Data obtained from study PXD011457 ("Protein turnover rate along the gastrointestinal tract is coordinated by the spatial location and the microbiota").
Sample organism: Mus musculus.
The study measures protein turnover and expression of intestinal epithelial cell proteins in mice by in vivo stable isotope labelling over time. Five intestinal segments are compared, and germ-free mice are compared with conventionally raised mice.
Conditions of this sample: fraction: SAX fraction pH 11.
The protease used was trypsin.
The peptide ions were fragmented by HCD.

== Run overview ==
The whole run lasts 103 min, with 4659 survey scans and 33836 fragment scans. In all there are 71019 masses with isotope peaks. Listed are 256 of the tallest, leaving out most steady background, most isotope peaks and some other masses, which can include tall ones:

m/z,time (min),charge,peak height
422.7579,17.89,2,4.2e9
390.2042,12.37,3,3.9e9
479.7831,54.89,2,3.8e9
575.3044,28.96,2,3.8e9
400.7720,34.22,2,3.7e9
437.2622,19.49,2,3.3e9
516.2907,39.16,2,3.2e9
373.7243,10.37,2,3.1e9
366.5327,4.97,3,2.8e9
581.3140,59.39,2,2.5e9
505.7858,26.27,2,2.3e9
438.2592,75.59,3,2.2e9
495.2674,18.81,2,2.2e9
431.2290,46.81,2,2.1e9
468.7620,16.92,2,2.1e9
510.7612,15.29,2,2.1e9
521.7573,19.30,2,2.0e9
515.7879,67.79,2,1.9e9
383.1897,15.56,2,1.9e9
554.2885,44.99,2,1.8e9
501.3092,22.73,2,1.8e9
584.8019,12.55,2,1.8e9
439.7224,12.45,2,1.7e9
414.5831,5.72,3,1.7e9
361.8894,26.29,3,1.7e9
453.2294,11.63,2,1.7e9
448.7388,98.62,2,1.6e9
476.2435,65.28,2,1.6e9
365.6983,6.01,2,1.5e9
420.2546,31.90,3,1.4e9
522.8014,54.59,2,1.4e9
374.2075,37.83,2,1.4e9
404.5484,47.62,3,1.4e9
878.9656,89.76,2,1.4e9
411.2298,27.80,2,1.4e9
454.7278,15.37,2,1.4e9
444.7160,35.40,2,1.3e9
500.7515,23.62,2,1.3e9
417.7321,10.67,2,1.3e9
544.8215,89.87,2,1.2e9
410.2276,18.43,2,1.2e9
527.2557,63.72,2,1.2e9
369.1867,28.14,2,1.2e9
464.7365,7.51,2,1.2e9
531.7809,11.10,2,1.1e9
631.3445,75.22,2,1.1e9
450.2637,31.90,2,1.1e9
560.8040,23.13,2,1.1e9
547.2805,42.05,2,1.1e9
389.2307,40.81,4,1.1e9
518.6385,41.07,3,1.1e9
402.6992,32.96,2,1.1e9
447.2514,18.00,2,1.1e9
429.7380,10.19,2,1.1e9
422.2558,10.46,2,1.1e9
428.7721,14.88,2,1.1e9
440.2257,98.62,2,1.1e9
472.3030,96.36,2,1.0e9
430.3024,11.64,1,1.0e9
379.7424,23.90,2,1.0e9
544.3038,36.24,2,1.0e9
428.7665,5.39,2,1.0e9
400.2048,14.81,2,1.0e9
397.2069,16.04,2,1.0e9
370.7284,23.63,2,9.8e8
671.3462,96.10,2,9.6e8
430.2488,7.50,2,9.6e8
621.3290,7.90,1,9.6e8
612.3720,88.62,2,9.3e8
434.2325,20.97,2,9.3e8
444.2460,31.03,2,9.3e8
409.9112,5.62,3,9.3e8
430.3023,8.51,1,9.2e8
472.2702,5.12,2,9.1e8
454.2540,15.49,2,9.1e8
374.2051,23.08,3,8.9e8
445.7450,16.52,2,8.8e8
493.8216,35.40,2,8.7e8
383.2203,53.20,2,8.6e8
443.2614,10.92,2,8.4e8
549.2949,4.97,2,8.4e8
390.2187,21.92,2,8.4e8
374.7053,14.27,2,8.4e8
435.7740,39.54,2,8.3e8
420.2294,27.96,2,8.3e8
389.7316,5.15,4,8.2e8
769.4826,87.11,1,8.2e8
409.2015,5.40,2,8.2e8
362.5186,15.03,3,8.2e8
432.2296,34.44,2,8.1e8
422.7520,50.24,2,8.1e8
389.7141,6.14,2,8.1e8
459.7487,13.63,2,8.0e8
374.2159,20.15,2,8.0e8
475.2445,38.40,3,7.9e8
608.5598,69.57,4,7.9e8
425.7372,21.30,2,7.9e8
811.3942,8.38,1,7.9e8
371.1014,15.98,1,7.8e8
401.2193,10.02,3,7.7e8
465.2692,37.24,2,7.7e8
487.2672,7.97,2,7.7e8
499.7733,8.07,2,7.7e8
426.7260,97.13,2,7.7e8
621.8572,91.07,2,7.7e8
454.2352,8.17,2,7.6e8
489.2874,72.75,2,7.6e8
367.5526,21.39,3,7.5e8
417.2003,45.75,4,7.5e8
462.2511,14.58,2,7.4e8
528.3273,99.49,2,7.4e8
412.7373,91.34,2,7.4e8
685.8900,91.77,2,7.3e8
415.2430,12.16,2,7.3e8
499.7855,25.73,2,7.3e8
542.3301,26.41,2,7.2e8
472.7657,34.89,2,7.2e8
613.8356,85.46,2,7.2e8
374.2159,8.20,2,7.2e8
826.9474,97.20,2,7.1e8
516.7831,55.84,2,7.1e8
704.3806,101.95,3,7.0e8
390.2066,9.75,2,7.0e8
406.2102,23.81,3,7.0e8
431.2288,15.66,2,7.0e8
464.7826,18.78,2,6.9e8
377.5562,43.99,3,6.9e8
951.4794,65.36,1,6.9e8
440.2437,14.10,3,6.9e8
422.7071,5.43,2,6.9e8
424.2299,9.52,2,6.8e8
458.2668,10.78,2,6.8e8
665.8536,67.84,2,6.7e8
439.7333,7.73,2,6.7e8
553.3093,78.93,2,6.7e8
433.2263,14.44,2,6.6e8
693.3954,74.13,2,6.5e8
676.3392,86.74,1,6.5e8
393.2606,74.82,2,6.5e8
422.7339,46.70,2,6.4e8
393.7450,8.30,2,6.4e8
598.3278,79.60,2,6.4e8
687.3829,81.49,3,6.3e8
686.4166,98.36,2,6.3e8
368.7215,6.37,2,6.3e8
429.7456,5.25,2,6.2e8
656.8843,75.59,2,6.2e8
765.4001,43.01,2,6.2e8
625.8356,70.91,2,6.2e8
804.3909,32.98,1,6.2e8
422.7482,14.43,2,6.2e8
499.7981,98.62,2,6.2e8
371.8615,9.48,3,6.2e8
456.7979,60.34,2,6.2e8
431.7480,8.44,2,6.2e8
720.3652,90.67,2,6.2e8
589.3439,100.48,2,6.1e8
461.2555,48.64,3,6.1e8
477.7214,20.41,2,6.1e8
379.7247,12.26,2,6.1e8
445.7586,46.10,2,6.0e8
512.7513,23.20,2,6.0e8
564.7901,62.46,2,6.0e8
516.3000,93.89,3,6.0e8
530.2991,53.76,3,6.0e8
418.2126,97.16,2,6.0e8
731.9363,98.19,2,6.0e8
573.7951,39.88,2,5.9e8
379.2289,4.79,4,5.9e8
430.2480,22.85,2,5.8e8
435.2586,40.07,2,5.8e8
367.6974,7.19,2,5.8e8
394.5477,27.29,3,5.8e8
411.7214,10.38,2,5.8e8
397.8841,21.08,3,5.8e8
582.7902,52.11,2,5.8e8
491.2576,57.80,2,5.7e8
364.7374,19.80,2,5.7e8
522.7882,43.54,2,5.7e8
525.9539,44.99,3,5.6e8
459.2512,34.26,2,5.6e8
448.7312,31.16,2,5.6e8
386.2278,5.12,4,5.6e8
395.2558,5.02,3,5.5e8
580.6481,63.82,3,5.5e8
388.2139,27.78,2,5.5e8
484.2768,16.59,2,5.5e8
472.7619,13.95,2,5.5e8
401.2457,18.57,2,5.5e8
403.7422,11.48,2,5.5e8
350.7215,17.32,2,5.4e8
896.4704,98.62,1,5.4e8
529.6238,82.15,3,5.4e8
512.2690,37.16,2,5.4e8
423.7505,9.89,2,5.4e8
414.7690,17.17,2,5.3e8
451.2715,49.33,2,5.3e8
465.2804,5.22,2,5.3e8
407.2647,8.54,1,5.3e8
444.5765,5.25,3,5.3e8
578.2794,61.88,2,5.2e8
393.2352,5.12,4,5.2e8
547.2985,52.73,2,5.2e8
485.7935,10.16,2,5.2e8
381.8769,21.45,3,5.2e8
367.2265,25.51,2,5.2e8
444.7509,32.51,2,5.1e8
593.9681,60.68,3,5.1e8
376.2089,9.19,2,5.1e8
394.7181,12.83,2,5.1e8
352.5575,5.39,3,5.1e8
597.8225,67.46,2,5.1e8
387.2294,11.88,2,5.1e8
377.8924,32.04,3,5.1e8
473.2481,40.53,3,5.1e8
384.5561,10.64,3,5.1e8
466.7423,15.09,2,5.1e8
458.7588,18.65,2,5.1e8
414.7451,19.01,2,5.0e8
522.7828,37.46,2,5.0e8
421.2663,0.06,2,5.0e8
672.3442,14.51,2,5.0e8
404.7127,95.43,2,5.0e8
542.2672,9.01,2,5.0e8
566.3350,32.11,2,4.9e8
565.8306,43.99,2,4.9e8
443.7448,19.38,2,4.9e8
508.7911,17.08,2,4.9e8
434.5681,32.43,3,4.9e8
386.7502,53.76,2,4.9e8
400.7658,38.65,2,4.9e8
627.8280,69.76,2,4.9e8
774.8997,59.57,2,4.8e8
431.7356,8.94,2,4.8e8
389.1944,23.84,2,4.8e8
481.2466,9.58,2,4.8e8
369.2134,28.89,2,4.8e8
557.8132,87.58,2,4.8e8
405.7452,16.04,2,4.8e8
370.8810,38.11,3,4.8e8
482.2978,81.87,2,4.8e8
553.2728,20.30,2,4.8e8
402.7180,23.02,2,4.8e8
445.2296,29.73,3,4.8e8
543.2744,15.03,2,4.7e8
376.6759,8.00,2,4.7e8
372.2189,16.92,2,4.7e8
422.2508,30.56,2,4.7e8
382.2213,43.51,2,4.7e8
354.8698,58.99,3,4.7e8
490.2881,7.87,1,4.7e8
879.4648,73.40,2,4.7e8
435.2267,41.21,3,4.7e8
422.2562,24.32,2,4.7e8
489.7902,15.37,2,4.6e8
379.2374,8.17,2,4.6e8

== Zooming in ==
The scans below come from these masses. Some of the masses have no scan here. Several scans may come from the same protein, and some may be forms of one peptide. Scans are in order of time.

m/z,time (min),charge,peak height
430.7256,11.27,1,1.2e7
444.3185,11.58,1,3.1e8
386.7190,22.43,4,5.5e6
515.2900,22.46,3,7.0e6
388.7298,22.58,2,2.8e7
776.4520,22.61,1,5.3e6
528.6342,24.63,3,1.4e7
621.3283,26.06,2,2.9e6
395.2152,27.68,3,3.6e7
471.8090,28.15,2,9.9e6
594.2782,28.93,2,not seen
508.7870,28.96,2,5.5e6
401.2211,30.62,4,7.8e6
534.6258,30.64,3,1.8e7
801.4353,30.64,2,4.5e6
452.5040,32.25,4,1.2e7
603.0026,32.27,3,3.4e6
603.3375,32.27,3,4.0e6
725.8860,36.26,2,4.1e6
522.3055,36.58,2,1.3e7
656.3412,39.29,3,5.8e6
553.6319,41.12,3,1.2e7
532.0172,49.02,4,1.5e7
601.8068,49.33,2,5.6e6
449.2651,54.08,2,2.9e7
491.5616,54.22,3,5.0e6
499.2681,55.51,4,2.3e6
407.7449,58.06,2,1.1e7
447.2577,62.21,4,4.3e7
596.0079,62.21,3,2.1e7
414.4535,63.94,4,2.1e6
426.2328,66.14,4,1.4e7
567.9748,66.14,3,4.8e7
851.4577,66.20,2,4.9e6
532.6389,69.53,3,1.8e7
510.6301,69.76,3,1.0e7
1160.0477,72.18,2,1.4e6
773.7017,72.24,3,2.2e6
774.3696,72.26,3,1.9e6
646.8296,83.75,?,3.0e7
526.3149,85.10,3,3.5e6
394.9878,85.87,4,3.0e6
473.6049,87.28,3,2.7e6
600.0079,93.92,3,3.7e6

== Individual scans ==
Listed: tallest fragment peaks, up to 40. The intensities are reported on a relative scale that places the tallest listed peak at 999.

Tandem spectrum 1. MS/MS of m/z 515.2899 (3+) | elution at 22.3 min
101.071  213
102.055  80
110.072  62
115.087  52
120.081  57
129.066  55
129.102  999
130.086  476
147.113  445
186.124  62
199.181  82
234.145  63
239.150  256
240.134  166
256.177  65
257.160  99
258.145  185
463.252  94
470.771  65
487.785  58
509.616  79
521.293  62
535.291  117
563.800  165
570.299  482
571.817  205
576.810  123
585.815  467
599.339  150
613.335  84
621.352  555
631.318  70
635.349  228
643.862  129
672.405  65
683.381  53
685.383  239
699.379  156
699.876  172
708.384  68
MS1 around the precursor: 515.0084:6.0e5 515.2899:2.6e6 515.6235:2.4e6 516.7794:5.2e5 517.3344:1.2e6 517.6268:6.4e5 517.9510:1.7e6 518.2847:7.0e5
Putative peptide: VRQADITRETVQK
ID confidence: 99%
Other contenders: -
Ion assignments: 147.11 = y1, 487.79 = y8²⁺, 256.18 = b2, 570.30 = b5, 683.38 = b6, 470.77 = b8²⁺, 535.29 = b9²⁺, 585.82 = b10²⁺, 635.35 = b11²⁺, 699.38 = b12²⁺, 129.10 = y1-H2O, 130.09 = y1-NH3, 257.16 = y2-H2O, 258.15 = y2-NH3, 571.82 = y10-H2O²⁺, 239.15 = b2-NH3, 120.08 = b2-NH3²⁺, 576.81 = b10-H2O²⁺, 509.62 = p-NH3³⁺, 101.07 = imm Q, 102.06 = imm E, 699.88 = b12²⁺ M+1

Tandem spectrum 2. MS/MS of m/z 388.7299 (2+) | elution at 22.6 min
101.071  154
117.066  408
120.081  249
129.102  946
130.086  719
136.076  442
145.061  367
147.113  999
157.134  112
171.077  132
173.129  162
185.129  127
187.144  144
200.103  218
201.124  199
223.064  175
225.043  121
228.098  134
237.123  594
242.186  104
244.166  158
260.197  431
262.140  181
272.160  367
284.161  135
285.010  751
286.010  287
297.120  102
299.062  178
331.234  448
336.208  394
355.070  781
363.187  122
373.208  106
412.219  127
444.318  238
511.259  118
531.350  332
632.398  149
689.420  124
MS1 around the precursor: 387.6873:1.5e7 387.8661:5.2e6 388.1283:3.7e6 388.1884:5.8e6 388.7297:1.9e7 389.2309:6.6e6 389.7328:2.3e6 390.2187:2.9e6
Putative peptide: SGTSIALK
ID confidence: 99%
Other contenders: -
Ion assignments: 147.11 = y1, 260.20 = y2, 331.23 = y3, 444.32 = y4, 531.35 = y5, 632.40 = y6, 689.42 = y7, 145.06 = b2, 129.10 = y1-H2O, 130.09 = y1-NH3, 242.19 = y2-H2O, 336.21 = y7-H2O²⁺, 228.10 = b3-H2O, 117.07 = a2, 272.16 = int. SIA, 373.21 = int. TSIA

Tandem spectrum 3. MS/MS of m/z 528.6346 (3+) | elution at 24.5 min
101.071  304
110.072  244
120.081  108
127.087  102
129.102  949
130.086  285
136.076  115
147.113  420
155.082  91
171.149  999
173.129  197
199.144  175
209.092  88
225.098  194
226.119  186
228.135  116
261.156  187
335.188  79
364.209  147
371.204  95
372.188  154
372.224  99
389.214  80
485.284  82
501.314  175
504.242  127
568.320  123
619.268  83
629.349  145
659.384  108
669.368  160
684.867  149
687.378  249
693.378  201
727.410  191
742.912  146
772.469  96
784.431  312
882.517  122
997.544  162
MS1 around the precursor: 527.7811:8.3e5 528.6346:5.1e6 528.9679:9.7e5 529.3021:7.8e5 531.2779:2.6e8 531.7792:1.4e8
Putative peptide: RVGTATTLGPETRPK
ID confidence: 90%
Other contenders: VVQLQRKIDDQNK (5%)
The evidence is split between these peptides.
Ion assignments for the leading candidate: 147.11 = y1, 501.31 = y4, 727.41 = y6, 364.21 = y6²⁺, 784.43 = y7, 485.28 = b5, 687.38 = b7, 129.10 = y1-H2O, 130.09 = y1-NH3, 120.08 = b2-NH3²⁺, 568.32 = b6-H2O, 669.37 = b7-H2O, 335.19 = b7-H2O²⁺, 659.38 = a7

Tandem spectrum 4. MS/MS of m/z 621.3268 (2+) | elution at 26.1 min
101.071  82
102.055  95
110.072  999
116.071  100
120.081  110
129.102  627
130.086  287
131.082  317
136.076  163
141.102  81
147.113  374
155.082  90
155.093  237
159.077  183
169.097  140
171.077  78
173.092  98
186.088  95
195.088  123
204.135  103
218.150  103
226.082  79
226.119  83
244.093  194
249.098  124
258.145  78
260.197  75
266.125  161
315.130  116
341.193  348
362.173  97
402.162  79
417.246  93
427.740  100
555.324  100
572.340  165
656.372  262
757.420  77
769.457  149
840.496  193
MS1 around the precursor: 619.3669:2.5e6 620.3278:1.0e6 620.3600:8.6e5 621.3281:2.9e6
Putative peptide: SANEAITTLHGK
ID confidence: 99%
Other contenders: -
Ion assignments: 147.11 = y1, 204.14 = y2, 341.19 = y3, 555.32 = y5, 656.37 = y6, 769.46 = y7, 840.50 = y8, 159.08 = b2, 402.16 = b4, 129.10 = y1-H2O, 130.09 = y1-NH3, 131.08 = a2, 186.09 = int. AN, 195.09 = int. HG, 226.08 = int. NE-H2O, 244.09 = int. NE, 315.13 = int. ANE, 102.06 = imm E, 110.07 = imm H

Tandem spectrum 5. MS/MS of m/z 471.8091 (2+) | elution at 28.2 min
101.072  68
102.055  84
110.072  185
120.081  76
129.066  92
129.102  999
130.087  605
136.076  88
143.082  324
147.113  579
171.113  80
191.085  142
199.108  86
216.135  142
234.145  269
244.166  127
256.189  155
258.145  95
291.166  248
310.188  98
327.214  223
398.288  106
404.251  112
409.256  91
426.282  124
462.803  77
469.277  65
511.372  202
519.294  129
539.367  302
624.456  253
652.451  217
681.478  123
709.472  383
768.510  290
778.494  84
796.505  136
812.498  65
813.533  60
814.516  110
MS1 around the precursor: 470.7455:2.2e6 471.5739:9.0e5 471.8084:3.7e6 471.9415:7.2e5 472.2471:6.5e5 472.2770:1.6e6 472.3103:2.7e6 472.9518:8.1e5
Putative peptide: LGRVILGSK
ID confidence: 99%
Other contenders: -
Ion assignments: 147.11 = y1, 234.15 = y2, 291.17 = y3, 404.25 = y4, 171.11 = b2, 327.21 = b3, 426.28 = b4, 539.37 = b5, 652.45 = b6, 709.47 = b7, 796.51 = b8, 129.10 = y1-H2O, 130.09 = y1-NH3, 216.14 = y2-H2O, 812.50 = y8-NH3, 310.19 = b3-NH3, 409.26 = b4-NH3, 778.49 = b8-H2O, 398.29 = a4, 511.37 = a5, 624.46 = a6, 681.48 = a7, 768.51 = a8, 462.80 = p-H2O²⁺, 258.15 = int. LGS

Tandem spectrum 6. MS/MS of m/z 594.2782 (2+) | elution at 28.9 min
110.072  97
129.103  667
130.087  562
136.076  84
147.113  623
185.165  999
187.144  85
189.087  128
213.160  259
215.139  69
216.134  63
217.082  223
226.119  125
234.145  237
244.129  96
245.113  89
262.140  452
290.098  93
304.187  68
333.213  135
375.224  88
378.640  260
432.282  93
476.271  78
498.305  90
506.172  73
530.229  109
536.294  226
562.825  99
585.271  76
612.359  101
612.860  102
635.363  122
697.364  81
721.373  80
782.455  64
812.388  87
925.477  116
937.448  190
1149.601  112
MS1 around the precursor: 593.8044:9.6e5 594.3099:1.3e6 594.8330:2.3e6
Putative peptide: unknown

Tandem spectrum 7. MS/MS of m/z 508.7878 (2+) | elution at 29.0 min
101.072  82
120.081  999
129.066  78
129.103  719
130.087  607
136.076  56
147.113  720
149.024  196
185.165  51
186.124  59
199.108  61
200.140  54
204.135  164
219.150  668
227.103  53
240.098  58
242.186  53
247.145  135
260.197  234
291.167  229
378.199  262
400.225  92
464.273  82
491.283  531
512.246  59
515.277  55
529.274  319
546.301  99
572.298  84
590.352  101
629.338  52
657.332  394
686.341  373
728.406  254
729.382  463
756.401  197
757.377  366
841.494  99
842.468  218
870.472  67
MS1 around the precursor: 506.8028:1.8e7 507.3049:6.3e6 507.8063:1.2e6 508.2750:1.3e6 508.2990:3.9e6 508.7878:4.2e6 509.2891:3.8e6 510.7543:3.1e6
Putative peptide: GRGMLGNAIK
ID confidence: 99%
Other contenders: -
Ion assignments: 147.11 = y1, 260.20 = y2, 515.28 = b5, 572.30 = b6, 686.34 = b7, 757.38 = b8, 129.10 = y1-H2O, 130.09 = y1-NH3, 242.19 = y2-H2O, 729.38 = a8

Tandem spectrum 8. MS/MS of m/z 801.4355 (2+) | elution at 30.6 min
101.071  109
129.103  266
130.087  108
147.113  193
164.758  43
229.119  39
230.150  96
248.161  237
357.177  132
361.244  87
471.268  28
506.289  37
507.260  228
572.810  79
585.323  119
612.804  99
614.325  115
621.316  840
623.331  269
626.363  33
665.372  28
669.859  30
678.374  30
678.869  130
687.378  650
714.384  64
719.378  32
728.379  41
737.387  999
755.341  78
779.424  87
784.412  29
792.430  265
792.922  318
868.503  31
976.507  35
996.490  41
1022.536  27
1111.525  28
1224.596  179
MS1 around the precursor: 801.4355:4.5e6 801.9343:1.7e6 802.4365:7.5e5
Putative peptide: LDQIRQRESDITK
ID confidence: 99%
Other contenders: -
Ion assignments: 147.11 = y1, 248.16 = y2, 361.24 = y3, 976.51 = y8, 687.38 = y11²⁺, 229.12 = b2, 357.18 = b3, 626.36 = b5, 621.32 = b10²⁺, 728.38 = b12²⁺, 129.10 = y1-H2O, 130.09 = y1-NH3, 230.15 = y2-H2O, 678.37 = y11-H2O²⁺, 678.87 = y11-NH3²⁺, 1022.54 = b8-NH3, 1224.60 = b10-NH3, 612.80 = b10-NH3²⁺, 719.38 = b12-H2O²⁺, 792.43 = p-H2O²⁺, 792.92 = p-NH3²⁺, 101.07 = imm Q

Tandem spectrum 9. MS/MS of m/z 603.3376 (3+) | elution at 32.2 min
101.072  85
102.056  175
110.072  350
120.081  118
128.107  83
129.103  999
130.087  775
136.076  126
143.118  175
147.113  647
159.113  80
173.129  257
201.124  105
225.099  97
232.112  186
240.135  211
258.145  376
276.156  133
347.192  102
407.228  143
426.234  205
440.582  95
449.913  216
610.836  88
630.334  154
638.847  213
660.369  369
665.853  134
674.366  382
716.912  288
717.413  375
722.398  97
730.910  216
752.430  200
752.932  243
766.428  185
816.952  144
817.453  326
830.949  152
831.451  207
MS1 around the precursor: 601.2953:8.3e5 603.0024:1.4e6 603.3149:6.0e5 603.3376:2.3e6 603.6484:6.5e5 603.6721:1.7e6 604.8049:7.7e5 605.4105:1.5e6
Putative peptide: VTGVNRRELGHGALAEK with an M+1 precursor
ID confidence: 90%
Other contenders: -
Ion assignments: 147.11 = y1, 276.16 = y2, 347.19 = y3, 201.12 = b2, 258.15 = b3, 638.85 = b12²⁺, 674.37 = b13²⁺, 730.91 = b14²⁺, 766.43 = b15²⁺, 830.95 = b16²⁺, 129.10 = y1-H2O, 130.09 = y1-NH3, 660.37 = y12-NH3²⁺, 240.14 = b3-H2O, 630.33 = b12-NH3²⁺, 665.85 = b13-NH3²⁺, 722.40 = b14-NH3²⁺, 173.13 = a2, 102.06 = imm E, 110.07 = imm H, 831.45 = b16²⁺ M+1

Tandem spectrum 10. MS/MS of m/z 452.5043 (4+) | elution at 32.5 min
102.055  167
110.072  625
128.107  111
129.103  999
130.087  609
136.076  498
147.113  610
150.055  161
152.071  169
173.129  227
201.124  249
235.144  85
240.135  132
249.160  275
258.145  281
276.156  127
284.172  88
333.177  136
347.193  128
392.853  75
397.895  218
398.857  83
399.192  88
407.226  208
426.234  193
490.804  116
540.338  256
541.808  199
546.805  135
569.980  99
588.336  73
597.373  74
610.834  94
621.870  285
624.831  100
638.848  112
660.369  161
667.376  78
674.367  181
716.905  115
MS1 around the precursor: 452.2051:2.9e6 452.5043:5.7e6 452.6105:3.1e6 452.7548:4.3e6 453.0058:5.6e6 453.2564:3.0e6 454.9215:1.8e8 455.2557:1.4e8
Putative peptide: VTGVNRRELGHGALAEK
ID confidence: 99%
Other contenders: -
Ion assignments: 147.11 = y1, 276.16 = y2, 347.19 = y3, 588.34 = y6, 569.98 = y16³⁺, 201.12 = b2, 258.15 = b3, 541.81 = b10²⁺, 407.23 = b11³⁺, 638.85 = b12²⁺, 426.23 = b12³⁺, 674.37 = b13²⁺, 129.10 = y1-H2O, 130.09 = y1-NH3, 660.37 = y12-NH3²⁺, 240.14 = b3-H2O, 173.13 = a2, 102.06 = imm E, 110.07 = imm H

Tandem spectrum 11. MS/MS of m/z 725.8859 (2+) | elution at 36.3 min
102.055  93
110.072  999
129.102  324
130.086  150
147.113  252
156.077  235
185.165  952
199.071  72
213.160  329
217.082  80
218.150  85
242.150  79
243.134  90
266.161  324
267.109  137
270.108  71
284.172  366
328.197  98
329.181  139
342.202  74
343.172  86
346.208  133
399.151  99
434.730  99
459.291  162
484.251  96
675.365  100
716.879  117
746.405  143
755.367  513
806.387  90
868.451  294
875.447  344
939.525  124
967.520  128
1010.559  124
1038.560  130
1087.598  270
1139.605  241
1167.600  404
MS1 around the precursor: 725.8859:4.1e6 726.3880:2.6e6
Putative peptide: EGRLSPDIVAEHK
ID confidence: 99%
Other contenders: -
Ion assignments: 147.11 = y1, 284.17 = y2, 484.25 = y4, 343.17 = b3, 755.37 = b7, 868.45 = b8, 434.73 = b8²⁺, 967.52 = b9, 1038.56 = b10, 1167.60 = b11, 129.10 = y1-H2O, 130.09 = y1-NH3, 266.16 = y2-H2O, 102.06 = a1, 939.53 = a9, 1010.56 = a10, 1139.61 = a11, 716.88 = p-H2O²⁺, 185.17 = int. IV-CO, 213.16 = int. IV, 267.11 = int. EH, 110.07 = imm H

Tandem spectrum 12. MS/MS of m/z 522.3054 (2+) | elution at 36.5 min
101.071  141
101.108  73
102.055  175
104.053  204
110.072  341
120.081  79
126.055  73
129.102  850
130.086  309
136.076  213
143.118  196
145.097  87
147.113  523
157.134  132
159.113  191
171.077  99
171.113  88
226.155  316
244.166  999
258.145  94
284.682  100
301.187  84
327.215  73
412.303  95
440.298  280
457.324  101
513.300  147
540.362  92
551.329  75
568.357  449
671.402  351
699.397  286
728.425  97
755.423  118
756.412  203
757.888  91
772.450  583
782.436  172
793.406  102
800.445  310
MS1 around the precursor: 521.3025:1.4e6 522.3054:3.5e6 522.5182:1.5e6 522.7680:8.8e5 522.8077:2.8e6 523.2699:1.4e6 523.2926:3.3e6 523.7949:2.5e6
Putative peptide: RGLIQMTPK
ID confidence: 99%
Other contenders: -
Ion assignments: 147.11 = y1, 244.17 = y2, 327.22 = b3, 440.30 = b4, 568.36 = b5, 284.68 = b5²⁺, 699.40 = b6, 800.45 = b7, 129.10 = y1-H2O, 130.09 = y1-NH3, 226.16 = y2-H2O, 551.33 = b5-NH3, 782.44 = b7-H2O, 412.30 = a4, 540.36 = a5, 671.40 = a6, 772.45 = a7, 513.30 = p-H2O²⁺, 143.12 = int. GL-CO, 171.11 = int. GL, 101.07 = imm Q, 101.11 = imm K, 104.05 = imm M

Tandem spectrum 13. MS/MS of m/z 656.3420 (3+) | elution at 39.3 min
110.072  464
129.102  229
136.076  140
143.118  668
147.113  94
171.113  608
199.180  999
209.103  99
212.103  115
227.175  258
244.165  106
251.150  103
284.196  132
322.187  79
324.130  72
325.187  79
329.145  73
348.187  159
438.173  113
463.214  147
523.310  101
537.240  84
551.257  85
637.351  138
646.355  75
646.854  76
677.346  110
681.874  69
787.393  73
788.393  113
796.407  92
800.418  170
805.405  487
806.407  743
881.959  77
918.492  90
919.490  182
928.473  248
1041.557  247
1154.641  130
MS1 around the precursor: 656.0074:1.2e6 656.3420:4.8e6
Putative peptide: unknown

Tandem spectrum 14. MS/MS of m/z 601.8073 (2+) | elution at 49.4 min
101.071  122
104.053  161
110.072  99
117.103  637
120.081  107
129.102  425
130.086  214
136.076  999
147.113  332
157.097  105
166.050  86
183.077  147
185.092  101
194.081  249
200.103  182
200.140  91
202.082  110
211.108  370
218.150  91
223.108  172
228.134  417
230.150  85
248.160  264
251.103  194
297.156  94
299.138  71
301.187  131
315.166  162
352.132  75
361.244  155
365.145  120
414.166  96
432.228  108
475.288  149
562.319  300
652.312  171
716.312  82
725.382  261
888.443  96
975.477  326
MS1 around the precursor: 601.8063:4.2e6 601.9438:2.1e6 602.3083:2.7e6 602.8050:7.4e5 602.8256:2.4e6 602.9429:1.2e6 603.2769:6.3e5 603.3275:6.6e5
Putative peptide: VQSYYSNLTK
ID confidence: 99%
Other contenders: -
Ion assignments: 147.11 = y1, 248.16 = y2, 361.24 = y3, 475.29 = y4, 562.32 = y5, 725.38 = y6, 888.44 = y7, 975.48 = y8, 228.13 = b2, 315.17 = b3, 129.10 = y1-H2O, 130.09 = y1-NH3, 230.15 = y2-H2O, 211.11 = b2-NH3, 297.16 = b3-H2O, 200.14 = a2, 202.08 = int. SN, 223.11 = int. SY-CO, 251.10 = int. SY, 365.15 = int. YSN, 414.17 = int. SYY, 101.07 = imm Q, 136.08 = imm Y

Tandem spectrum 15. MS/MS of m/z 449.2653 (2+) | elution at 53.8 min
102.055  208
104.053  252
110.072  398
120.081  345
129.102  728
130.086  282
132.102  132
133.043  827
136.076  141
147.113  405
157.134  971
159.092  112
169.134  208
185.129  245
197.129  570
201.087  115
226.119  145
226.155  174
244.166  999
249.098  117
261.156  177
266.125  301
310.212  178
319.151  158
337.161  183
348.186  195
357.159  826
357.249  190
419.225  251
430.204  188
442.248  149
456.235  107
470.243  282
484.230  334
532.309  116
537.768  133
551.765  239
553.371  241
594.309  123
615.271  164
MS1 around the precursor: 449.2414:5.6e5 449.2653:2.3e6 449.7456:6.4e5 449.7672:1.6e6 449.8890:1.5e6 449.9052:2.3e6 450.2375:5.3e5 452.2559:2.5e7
Putative peptide: ALC(+57.02)PVIPK
ID confidence: 99%
Other contenders: -
Ion assignments: 147.11 = y1, 244.17 = y2, 357.25 = y3, 553.37 = y5, 185.13 = b2, 129.10 = y1-H2O, 130.09 = y1-NH3, 226.16 = y2-H2O, 157.13 = a2, 310.21 = int. PVI, 357.16 = int. C(+57.02)PV, 470.24 = int. LC(+57.02)PV, 133.04 = imm C(cam)
Further peaks fit a co-eluting peptide: HQAFMAELASNK (3+), giving 261.16 = y2, 266.13 = b2, 337.16 = b3, 348.19 = y3, 419.23 = y4, 484.23 = b4, 532.31 = y5, 615.27 = b5

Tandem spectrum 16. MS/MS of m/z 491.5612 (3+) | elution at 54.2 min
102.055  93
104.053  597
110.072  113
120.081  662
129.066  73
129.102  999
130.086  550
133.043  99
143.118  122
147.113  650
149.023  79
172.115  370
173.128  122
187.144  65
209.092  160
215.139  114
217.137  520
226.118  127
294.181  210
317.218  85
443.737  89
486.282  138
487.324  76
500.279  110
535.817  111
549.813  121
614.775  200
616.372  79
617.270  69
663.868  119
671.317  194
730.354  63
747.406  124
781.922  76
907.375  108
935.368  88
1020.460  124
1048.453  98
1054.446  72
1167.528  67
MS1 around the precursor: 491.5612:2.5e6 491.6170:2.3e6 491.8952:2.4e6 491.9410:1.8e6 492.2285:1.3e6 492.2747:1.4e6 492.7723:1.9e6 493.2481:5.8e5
Putative peptide: MIERAMESC(+57.02)AFK
ID confidence: 90%
Other contenders: -
Ion assignments: 147.11 = y1, 294.18 = y2, 614.78 = y10²⁺, 671.32 = y11²⁺, 129.10 = y1-H2O, 130.09 = y1-NH3, 217.14 = a2, 102.06 = imm E, 104.05 = imm M, 120.08 = imm F, 133.04 = imm C(cam)

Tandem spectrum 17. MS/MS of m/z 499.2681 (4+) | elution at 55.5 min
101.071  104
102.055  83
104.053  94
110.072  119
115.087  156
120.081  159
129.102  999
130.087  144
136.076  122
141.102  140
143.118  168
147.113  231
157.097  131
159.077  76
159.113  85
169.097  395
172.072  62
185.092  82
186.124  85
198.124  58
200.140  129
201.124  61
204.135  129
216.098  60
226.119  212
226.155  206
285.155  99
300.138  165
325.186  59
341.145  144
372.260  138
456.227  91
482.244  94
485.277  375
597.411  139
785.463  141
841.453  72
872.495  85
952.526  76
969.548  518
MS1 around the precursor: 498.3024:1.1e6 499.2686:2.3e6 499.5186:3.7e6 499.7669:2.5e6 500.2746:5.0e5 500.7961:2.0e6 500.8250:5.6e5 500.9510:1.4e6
Putative peptide: AKPAMPQDSVPSPRSLQGK
ID confidence: 90%
Other contenders: -
Ion assignments: 147.11 = y1, 204.14 = y2, 785.46 = y7, 872.50 = y8, 969.55 = y9, 485.28 = y9²⁺, 200.14 = b2, 129.10 = y1-H2O, 130.09 = y1-NH3, 186.12 = y2-H2O, 952.53 = y9-NH3, 482.24 = b5-NH3, 300.14 = int. PAM, 341.15 = int. PQD, 101.07 = imm Q, 104.05 = imm M

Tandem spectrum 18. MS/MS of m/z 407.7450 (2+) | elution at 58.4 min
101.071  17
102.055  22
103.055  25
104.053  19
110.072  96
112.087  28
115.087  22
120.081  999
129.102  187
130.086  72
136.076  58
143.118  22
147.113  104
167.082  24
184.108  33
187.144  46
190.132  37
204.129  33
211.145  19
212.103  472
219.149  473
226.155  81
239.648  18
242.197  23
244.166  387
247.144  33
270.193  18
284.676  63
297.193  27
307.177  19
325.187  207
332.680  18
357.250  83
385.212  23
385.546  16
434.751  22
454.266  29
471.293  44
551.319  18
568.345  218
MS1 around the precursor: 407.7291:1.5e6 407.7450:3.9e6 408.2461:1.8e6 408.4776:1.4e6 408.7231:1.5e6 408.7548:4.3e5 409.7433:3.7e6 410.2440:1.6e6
Putative peptide: FVPNLPK
ID confidence: 85%
Other contenders: another sequence or form (15%)
Ion assignments: 147.11 = y1, 244.17 = y2, 357.25 = y3, 471.29 = y4, 568.35 = y5, 284.68 = y5²⁺, 247.14 = b2, 129.10 = y1-H2O, 130.09 = y1-NH3, 226.16 = y2-H2O, 454.27 = y4-NH3, 551.32 = y5-NH3, 219.15 = a2, 184.11 = int. PN-CO, 211.15 = int. LP, 212.10 = int. PN, 325.19 = int. PNL, 120.08 = imm F

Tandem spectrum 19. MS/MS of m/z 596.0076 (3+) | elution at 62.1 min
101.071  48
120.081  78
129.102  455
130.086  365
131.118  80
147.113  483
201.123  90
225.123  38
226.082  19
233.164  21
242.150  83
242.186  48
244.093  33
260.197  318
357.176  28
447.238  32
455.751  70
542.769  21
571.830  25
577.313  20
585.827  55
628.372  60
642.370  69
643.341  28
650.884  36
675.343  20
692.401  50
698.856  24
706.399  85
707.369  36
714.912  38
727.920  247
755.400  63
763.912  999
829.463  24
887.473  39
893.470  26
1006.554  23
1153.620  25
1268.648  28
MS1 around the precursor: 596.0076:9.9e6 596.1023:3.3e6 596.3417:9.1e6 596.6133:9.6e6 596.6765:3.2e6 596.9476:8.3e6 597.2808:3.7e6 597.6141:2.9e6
Putative peptide: LQNQRGGRIFLQDIK
ID confidence: 99%
Other contenders: -
Ion assignments: 147.11 = y1, 260.20 = y2, 242.15 = b2, 455.75 = b8²⁺, 585.83 = b10²⁺, 642.37 = b11²⁺, 706.40 = b12²⁺, 763.91 = b13²⁺, 129.10 = y1-H2O, 130.09 = y1-NH3, 242.19 = y2-H2O, 225.12 = b2-NH3, 893.47 = b8-NH3, 447.24 = b8-NH3²⁺, 1006.55 = b9-NH3, 1153.62 = b10-NH3, 577.31 = b10-NH3²⁺, 755.40 = b13-NH3²⁺, 244.09 = int. QD, 357.18 = int. LQD, 101.07 = imm Q, 120.08 = imm F

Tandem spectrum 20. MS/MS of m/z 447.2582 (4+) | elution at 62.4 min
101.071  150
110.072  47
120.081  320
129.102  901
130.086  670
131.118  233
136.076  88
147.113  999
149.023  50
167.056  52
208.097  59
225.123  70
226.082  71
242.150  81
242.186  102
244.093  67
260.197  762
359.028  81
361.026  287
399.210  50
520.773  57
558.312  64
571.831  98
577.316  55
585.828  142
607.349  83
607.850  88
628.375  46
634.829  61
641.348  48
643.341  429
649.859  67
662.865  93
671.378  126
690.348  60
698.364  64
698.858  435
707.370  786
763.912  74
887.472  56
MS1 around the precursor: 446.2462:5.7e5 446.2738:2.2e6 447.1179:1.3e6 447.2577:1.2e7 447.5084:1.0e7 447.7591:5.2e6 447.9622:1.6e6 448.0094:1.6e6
Same neutral mass as scan 19, at another charge and at about the same time. The peaks in common include scan 19's b2, b10²⁺, b13²⁺, y1 and y2.
Putative peptide: LQNQRGGRIFLQDIK
ID confidence: 90%
Other contenders: -
Ion assignments: 147.11 = y1, 260.20 = y2, 558.31 = y14³⁺, 242.15 = b2, 585.83 = b10²⁺, 763.91 = b13²⁺, 129.10 = y1-H2O, 130.09 = y1-NH3, 242.19 = y2-H2O, 225.12 = b2-NH3, 577.32 = b10-NH3²⁺, 244.09 = int. QD, 399.21 = int. NQR, 101.07 = imm Q, 120.08 = imm F

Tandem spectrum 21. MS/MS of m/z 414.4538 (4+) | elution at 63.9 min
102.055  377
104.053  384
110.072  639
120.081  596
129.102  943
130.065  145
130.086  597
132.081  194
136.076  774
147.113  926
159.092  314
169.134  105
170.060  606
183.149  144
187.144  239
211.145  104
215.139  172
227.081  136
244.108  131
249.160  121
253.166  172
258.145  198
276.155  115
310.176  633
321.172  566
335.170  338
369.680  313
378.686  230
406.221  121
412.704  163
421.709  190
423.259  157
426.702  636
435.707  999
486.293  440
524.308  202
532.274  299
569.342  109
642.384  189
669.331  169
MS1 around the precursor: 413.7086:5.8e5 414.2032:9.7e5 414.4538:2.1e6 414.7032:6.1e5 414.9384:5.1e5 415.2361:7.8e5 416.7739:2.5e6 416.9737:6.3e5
Putative peptide: LRMMHSNMETLYK with an M+1 precursor
ID confidence: 99%
Other contenders: -
Ion assignments: 147.11 = y1, 310.18 = y2, 423.26 = y3, 524.31 = y4, 532.27 = b4, 669.33 = b5, 335.17 = b5²⁺, 378.69 = b6²⁺, 435.71 = b7²⁺, 129.10 = y1-H2O, 130.09 = y1-NH3, 253.17 = b2-NH3, 369.68 = b6-H2O²⁺, 426.70 = b7-H2O²⁺, 187.14 = int. TL-CO, 215.14 = int. TL, 102.06 = imm E, 104.05 = imm M, 110.07 = imm H, 136.08 = imm Y

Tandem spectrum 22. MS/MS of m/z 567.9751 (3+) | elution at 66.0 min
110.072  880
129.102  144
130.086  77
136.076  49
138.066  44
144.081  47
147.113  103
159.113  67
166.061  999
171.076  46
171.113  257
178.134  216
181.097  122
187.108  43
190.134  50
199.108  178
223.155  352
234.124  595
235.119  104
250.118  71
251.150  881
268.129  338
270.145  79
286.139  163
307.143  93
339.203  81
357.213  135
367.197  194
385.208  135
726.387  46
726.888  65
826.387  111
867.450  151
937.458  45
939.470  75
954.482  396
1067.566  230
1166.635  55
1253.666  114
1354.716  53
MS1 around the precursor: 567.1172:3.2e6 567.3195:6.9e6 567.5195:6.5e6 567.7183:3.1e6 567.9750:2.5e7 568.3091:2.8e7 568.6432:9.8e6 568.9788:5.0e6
Putative peptide: IHPTSVISGYRLAC(+57.02)K
ID confidence: 99%
Other contenders: -
Ion assignments: 147.11 = y1, 307.14 = y2, 867.45 = y7, 954.48 = y8, 1067.57 = y9, 1166.64 = y10, 1253.67 = y11, 1354.72 = y12, 726.39 = y13²⁺, 251.15 = b2, 129.10 = y1-H2O, 130.09 = y1-NH3, 937.46 = y8-NH3, 223.16 = a2, 159.11 = int. SV-CO, 171.11 = int. PT-CO, 181.10 = int. PT-H2O, 187.11 = int. SV, 199.11 = int. PT, 235.12 = int. HP, 268.13 = int. PTS-H2O, 286.14 = int. PTS, 357.21 = int. VISG, 385.21 = int. PTSV, 110.07 = imm H, 136.08 = imm Y, 726.89 = y13²⁺ M+1

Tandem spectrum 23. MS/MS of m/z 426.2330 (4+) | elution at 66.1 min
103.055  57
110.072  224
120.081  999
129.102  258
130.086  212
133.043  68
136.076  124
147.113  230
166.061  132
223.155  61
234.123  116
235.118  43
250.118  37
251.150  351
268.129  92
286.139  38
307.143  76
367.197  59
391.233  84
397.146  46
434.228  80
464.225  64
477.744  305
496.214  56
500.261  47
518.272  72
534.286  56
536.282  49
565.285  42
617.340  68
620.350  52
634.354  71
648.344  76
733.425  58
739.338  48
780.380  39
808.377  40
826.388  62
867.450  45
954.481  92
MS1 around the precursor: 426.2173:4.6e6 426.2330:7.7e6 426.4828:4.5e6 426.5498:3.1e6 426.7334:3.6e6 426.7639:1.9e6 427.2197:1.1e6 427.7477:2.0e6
Same neutral mass as scan 22, in a different charge state and at about the same time. The peaks in common include scan 22's b2, y1, y2, y7 and y8.
Putative peptide: IHPTSVISGYRLAC(+57.02)K
ID confidence: 99%
Other contenders: -
Ion assignments: 147.11 = y1, 307.14 = y2, 867.45 = y7, 434.23 = y7²⁺, 954.48 = y8, 477.74 = y8²⁺, 534.29 = y9²⁺, 251.15 = b2, 536.28 = b5, 129.10 = y1-H2O, 130.09 = y1-NH3, 518.27 = b5-H2O, 617.34 = b6-H2O, 223.16 = a2, 235.12 = int. HP, 268.13 = int. PTS-H2O, 286.14 = int. PTS, 464.23 = int. SGYR, 110.07 = imm H, 133.04 = imm C(cam), 136.08 = imm Y

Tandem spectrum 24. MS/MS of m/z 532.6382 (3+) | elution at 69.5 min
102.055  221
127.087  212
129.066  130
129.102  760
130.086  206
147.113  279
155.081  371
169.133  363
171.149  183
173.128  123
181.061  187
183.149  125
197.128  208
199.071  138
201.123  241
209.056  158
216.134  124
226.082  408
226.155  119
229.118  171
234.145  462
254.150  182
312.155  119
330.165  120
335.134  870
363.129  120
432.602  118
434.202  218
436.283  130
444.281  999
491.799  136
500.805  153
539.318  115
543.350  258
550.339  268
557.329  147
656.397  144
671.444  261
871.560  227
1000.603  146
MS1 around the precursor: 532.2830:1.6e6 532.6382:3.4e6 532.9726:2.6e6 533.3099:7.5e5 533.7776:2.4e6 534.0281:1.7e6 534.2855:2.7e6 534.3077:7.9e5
Putative peptide: ENGPVVETVKVPLSK
ID confidence: 99%
Other contenders: -
Ion assignments: 147.11 = y1, 234.15 = y2, 444.28 = y4, 543.35 = y5, 671.44 = y6, 871.56 = y8, 436.28 = y8²⁺, 1000.60 = y9, 500.81 = y9²⁺, 550.34 = y10²⁺, 432.60 = y12³⁺, 129.10 = y1-H2O, 130.09 = y1-NH3, 216.13 = y2-H2O, 491.80 = y9-H2O²⁺, 226.08 = b2-H2O, 102.06 = a1, 127.09 = int. GP-CO, 155.08 = int. GP, 169.13 = int. PV-CO, 173.13 = int. TV-CO, 197.13 = int. PV, 201.12 = int. TV, 229.12 = int. VE, 254.15 = int. GPV, 312.16 = int. VET-H2O, 330.17 = int. VET

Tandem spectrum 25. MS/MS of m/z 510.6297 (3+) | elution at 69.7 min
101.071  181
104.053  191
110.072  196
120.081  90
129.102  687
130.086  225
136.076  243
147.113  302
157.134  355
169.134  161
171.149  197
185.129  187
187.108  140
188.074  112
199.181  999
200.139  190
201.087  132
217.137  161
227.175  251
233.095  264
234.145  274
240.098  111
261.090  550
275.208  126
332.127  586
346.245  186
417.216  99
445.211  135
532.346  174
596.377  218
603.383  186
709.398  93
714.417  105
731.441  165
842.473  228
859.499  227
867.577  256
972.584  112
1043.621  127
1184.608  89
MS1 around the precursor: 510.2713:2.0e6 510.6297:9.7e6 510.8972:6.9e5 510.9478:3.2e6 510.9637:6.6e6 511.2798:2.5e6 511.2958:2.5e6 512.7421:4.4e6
Putative peptide: IIMEAIQQASVAKK
ID confidence: 99%
Other contenders: -
Ion assignments: 147.11 = y1, 275.21 = y2, 346.25 = y3, 532.35 = y5, 603.38 = y6, 731.44 = y7, 859.50 = y8, 972.58 = y9, 1043.62 = y10, 227.18 = b2, 129.10 = y1-H2O, 130.09 = y1-NH3, 714.42 = y7-NH3, 842.47 = y8-NH3, 199.18 = a2, 332.13 = int. MEA, 445.21 = int. IMEA, 101.07 = imm Q, 104.05 = imm M

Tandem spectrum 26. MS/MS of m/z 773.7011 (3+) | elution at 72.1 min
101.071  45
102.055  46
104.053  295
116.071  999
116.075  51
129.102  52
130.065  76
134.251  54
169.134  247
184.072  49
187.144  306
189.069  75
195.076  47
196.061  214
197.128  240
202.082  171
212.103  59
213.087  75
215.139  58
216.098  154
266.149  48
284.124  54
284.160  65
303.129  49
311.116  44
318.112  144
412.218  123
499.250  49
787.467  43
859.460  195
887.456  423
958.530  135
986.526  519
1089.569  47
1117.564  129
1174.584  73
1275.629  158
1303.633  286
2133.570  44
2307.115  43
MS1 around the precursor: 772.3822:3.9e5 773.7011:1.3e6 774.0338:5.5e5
Putative peptide: TLNDRSSIVMGEPVSQSSNSNP
ID confidence: 90%
Other contenders: -
Ion assignments: 116.07 = y1, 215.14 = b2, 887.46 = b8, 986.53 = b9, 1117.56 = b10, 1174.58 = b11, 1303.63 = b12, 212.10 = y2-H2O, 213.09 = y2-NH3, 197.13 = b2-H2O, 187.14 = a2, 859.46 = a8, 958.53 = a9, 1089.57 = a10, 1275.63 = a12, 184.07 = int. SN-H2O, 189.07 = int. MG, 202.08 = int. SN, 216.10 = int. SQ, 266.15 = int. PVS-H2O, 284.12 = int. GEP, 284.16 = int. PVS, 303.13 = int. SQS, 318.11 = int. MGE, 412.22 = int. PVSQ, 499.25 = int. PVSQS, 101.07 = imm Q, 102.06 = imm E, 104.05 = imm M

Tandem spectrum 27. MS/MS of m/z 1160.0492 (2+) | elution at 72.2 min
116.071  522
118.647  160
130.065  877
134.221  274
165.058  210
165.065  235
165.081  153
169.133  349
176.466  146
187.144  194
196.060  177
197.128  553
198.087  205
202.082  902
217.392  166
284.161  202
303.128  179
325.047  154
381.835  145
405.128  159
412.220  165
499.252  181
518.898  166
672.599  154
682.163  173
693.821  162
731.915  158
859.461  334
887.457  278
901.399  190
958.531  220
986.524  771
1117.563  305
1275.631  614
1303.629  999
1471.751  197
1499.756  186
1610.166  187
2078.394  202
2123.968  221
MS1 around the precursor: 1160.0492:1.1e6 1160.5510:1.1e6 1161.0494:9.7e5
Same neutral mass as scan 26, at another charge and at about the same time. Recurring here: scan 26's b8, b9, b10, b12 and y1.
Putative peptide: TLNDRSSIVMGEPVSQSSNSNP
ID confidence: 90%
Other contenders: -
Ion assignments: 116.07 = y1, 887.46 = b8, 986.52 = b9, 1117.56 = b10, 1303.63 = b12, 1499.76 = b14, 901.40 = y9-H2O, 197.13 = b2-H2O, 187.14 = a2, 859.46 = a8, 958.53 = a9, 1275.63 = a12, 1471.75 = a14, 284.16 = int. PVS, 303.13 = int. SQS, 412.22 = int. PVSQ, 499.25 = int. PVSQS

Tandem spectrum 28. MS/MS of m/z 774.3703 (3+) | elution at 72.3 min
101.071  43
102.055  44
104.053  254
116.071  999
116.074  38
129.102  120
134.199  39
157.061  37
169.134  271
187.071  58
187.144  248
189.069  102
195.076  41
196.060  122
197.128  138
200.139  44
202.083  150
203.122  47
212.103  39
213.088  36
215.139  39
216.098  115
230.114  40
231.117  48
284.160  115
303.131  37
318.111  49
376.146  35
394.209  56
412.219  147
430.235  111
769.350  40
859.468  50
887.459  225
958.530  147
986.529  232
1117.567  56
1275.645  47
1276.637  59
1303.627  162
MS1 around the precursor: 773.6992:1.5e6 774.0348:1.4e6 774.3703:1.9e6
Putative peptide: TLNDRSSIVMGEPVSQSSNSNP with an M+2 precursor
ID confidence: 90%
Other contenders: -
Ion assignments: 116.07 = y1, 230.11 = y2, 215.14 = b2, 887.46 = b8, 986.53 = b9, 1117.57 = b10, 1303.63 = b12, 212.10 = y2-H2O, 213.09 = y2-NH3, 197.13 = b2-H2O, 187.14 = a2, 859.47 = a8, 958.53 = a9, 1275.65 = a12, 187.07 = int. GE, 189.07 = int. MG, 202.08 = int. SN, 203.12 = int. VM-CO, 216.10 = int. SQ, 231.12 = int. VM, 284.16 = int. PVS, 303.13 = int. SQS, 318.11 = int. MGE, 376.15 = int. SSNS, 412.22 = int. PVSQ, 101.07 = imm Q, 102.06 = imm E, 104.05 = imm M

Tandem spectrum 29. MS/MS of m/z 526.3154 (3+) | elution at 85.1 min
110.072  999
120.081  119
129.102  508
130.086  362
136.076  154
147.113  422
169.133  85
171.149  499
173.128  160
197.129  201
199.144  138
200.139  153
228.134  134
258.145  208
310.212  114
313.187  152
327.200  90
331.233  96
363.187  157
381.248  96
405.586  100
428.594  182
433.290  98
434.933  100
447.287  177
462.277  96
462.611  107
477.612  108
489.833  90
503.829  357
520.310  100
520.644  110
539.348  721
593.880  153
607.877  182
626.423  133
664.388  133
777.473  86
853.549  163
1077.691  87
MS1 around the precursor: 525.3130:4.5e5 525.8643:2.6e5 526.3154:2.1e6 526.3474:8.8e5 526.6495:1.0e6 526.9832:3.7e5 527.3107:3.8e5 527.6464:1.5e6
Putative peptide: (+42.01)-AARRALIVLAHSEK
ID confidence: 90%
Other contenders: -
Ion assignments: 147.11 = y1, 363.19 = y3, 447.29 = b8²⁺, 503.83 = b9²⁺, 1077.69 = b10, 539.35 = b10²⁺, 607.88 = b11²⁺, 129.10 = y1-H2O, 130.09 = y1-NH3, 258.15 = y2-H2O, 664.39 = b6-NH3, 777.47 = b7-NH3, 520.31 = p-H2O³⁺, 110.07 = imm H, 520.64 = p-H2O³⁺ M+1

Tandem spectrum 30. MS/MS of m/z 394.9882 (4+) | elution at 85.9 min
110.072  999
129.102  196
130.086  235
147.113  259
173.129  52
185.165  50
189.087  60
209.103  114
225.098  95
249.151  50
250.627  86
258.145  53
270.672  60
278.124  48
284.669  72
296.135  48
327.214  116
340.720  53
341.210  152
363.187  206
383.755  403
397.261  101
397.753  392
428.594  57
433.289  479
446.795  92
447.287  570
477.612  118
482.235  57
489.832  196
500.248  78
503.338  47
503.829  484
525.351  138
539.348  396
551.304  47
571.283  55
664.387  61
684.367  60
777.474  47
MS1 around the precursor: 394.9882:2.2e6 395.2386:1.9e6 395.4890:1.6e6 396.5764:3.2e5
Same neutral mass as scan 29, at another charge. Recurring here: scan 29's b8²⁺, b9²⁺, b10²⁺, y1 and y3.
Putative peptide: (+42.01)-AARRALIVLAHSEK
ID confidence: 99%
Other contenders: -
Ion assignments: 147.11 = y1, 363.19 = y3, 500.25 = y4, 250.63 = y4²⁺, 571.28 = y5, 684.37 = y6, 249.15 = b4²⁺, 284.67 = b5²⁺, 341.21 = b6²⁺, 397.75 = b7²⁺, 447.29 = b8²⁺, 503.83 = b9²⁺, 539.35 = b10²⁺, 477.61 = b13³⁺, 129.10 = y1-H2O, 130.09 = y1-NH3, 258.15 = y2-H2O, 482.24 = y4-H2O, 551.30 = b5-NH3, 664.39 = b6-NH3, 777.47 = b7-NH3, 209.10 = int. AH, 225.10 = int. HS, 278.12 = int. AHS-H2O, 296.14 = int. AHS, 110.07 = imm H

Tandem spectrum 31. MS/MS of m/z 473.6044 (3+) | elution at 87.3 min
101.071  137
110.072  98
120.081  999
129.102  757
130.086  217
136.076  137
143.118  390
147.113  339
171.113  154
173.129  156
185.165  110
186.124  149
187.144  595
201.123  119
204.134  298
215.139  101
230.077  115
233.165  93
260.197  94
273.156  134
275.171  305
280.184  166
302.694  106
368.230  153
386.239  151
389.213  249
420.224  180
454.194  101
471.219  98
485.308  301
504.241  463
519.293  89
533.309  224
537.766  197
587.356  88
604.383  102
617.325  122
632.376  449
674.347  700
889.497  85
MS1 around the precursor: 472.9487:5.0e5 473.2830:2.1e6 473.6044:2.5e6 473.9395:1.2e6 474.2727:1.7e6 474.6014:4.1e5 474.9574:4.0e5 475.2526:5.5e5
Putative peptide: SGKLVFLGLDNAGK
ID confidence: 99%
Other contenders: -
Ion assignments: 147.11 = y1, 204.13 = y2, 275.17 = y3, 389.21 = y4, 504.24 = y5, 617.33 = y6, 674.35 = y7, 273.16 = b3, 386.24 = b4, 485.31 = b5, 632.38 = b6, 129.10 = y1-H2O, 130.09 = y1-NH3, 186.12 = y2-H2O, 368.23 = b4-H2O, 604.38 = a6, 143.12 = int. LG-CO, 171.11 = int. LG, 230.08 = int. DN, 120.08 = imm F

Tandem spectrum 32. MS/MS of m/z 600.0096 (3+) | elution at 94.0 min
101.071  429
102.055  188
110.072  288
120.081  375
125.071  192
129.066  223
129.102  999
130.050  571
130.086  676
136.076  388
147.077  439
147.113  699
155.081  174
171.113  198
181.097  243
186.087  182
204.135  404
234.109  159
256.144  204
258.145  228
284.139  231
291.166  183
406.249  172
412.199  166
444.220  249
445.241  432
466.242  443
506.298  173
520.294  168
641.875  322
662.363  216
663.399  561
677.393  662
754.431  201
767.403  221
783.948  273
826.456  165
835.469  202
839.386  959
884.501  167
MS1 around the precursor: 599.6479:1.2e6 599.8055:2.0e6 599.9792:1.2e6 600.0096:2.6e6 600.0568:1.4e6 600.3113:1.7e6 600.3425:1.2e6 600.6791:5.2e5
Putative peptide: GASGRLLRAVIMGAPGSGK
ID confidence: 90%
Other contenders: -
Ion assignments: 147.11 = y1, 204.14 = y2, 291.17 = y3, 445.24 = y5, 129.07 = b2, 406.25 = b8²⁺, 641.88 = b13²⁺, 677.39 = b14²⁺, 754.43 = b16²⁺, 826.46 = b18²⁺, 129.10 = y1-H2O, 130.09 = y1-NH3, 412.20 = b5-NH3, 101.07 = a2

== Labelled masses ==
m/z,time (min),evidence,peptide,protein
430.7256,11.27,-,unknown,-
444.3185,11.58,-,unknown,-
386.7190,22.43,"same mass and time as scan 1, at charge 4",VRQADITRETVQK,Avl9
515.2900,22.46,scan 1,VRQADITRETVQK,Avl9
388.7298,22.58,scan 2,SGTSIALK,Diaph1
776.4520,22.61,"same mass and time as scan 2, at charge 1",SGTSIALK,Diaph1
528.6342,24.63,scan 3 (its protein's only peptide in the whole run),RVGTATTLGPETRPK,Bnip5 (rests on one peptide)
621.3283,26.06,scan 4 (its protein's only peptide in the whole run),SANEAITTLHGK,Rbm45 (rests on one peptide)
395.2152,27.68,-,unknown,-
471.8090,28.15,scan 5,LGRVILGSK,Dpp3
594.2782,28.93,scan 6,unknown,-
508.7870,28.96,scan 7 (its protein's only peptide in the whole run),GRGMLGNAIK,Gpx4 (rests on one peptide)
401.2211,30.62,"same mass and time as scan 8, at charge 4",LDQIRQRESDITK,Tcp1
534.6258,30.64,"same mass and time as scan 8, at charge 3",LDQIRQRESDITK,Tcp1
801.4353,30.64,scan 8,LDQIRQRESDITK,Tcp1
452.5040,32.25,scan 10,VTGVNRRELGHGALAEK,Pnpt1
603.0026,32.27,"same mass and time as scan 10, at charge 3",VTGVNRRELGHGALAEK,Pnpt1
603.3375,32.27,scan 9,VTGVNRRELGHGALAEK with an M+1 precursor,Pnpt1
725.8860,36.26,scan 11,EGRLSPDIVAEHK,Nqo1
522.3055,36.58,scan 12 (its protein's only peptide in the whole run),RGLIQMTPK,Slc26a3 (rests on one peptide)
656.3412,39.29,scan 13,unknown,-
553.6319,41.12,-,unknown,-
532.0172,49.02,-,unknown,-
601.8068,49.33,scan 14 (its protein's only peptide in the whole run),VQSYYSNLTK,Eef2k (rests on one peptide)
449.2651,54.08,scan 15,ALC(+57.02)PVIPK,Pnpt1
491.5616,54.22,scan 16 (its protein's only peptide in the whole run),MIERAMESC(+57.02)AFK,Timm22 (rests on one peptide)
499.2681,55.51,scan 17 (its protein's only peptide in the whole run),AKPAMPQDSVPSPRSLQGK,Acly (rests on one peptide)
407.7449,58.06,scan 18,FVPNLPK,Dpp3
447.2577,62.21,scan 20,LQNQRGGRIFLQDIK,Fth1
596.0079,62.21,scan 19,LQNQRGGRIFLQDIK,Fth1
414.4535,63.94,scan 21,LRMMHSNMETLYK with an M+1 precursor,Diaph1
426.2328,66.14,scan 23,IHPTSVISGYRLAC(+57.02)K,Tcp1
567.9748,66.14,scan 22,IHPTSVISGYRLAC(+57.02)K,Tcp1
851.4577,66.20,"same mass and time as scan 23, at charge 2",IHPTSVISGYRLAC(+57.02)K,Tcp1
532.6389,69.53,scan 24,ENGPVVETVKVPLSK,Pnpt1
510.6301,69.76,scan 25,IIMEAIQQASVAKK,Pnpt1
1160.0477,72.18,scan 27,TLNDRSSIVMGEPVSQSSNSNP,Pnpt1
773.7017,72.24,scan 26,TLNDRSSIVMGEPVSQSSNSNP,Pnpt1
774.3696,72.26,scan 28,TLNDRSSIVMGEPVSQSSNSNP with an M+2 precursor,Pnpt1
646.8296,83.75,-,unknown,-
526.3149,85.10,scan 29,(+42.01)-AARRALIVLAHSEK,Nqo1
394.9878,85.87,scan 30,(+42.01)-AARRALIVLAHSEK,Nqo1
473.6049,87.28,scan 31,SGKLVFLGLDNAGK,Sar1a (or a close relative)
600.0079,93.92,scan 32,GASGRLLRAVIMGAPGSGK,Ak3

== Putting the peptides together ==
- Scans 2 and 21: 2 peptides of Protein diaphanous homolog 1 (Diaph1, O08808). These scans cover residues 295-302 and 1087-1099 of its 1255 residues.
- Scans 5 and 18: 2 peptides of Dipeptidyl peptidase 3 (Dpp3, Q99KK7). These scans cover residues 114-120 and 123-131 of its 738 residues.
- Scans 8, 22 and 23: 2 peptides of T-complex protein 1 subunit alpha (Tcp1, P11983). These scans cover residues 112-126 and 260-272 of its 556 residues.
- Scans 9, 10, 15, 24, 25, 26, 27 and 28: 5 peptides of Polyribonucleotide nucleotidyltransferase 1, mitochondrial (Pnpt1, Q8K1R3). These scans cover residues 440-464, 570-583, 602-616 and 762-783 of its 783 residues.
- Scans 11, 29 and 30: 2 peptides of NAD(P)H dehydrogenase [quinone] 1 (Nqo1, Q64669). These scans cover residues 2-15 and 78-90 of its 274 residues.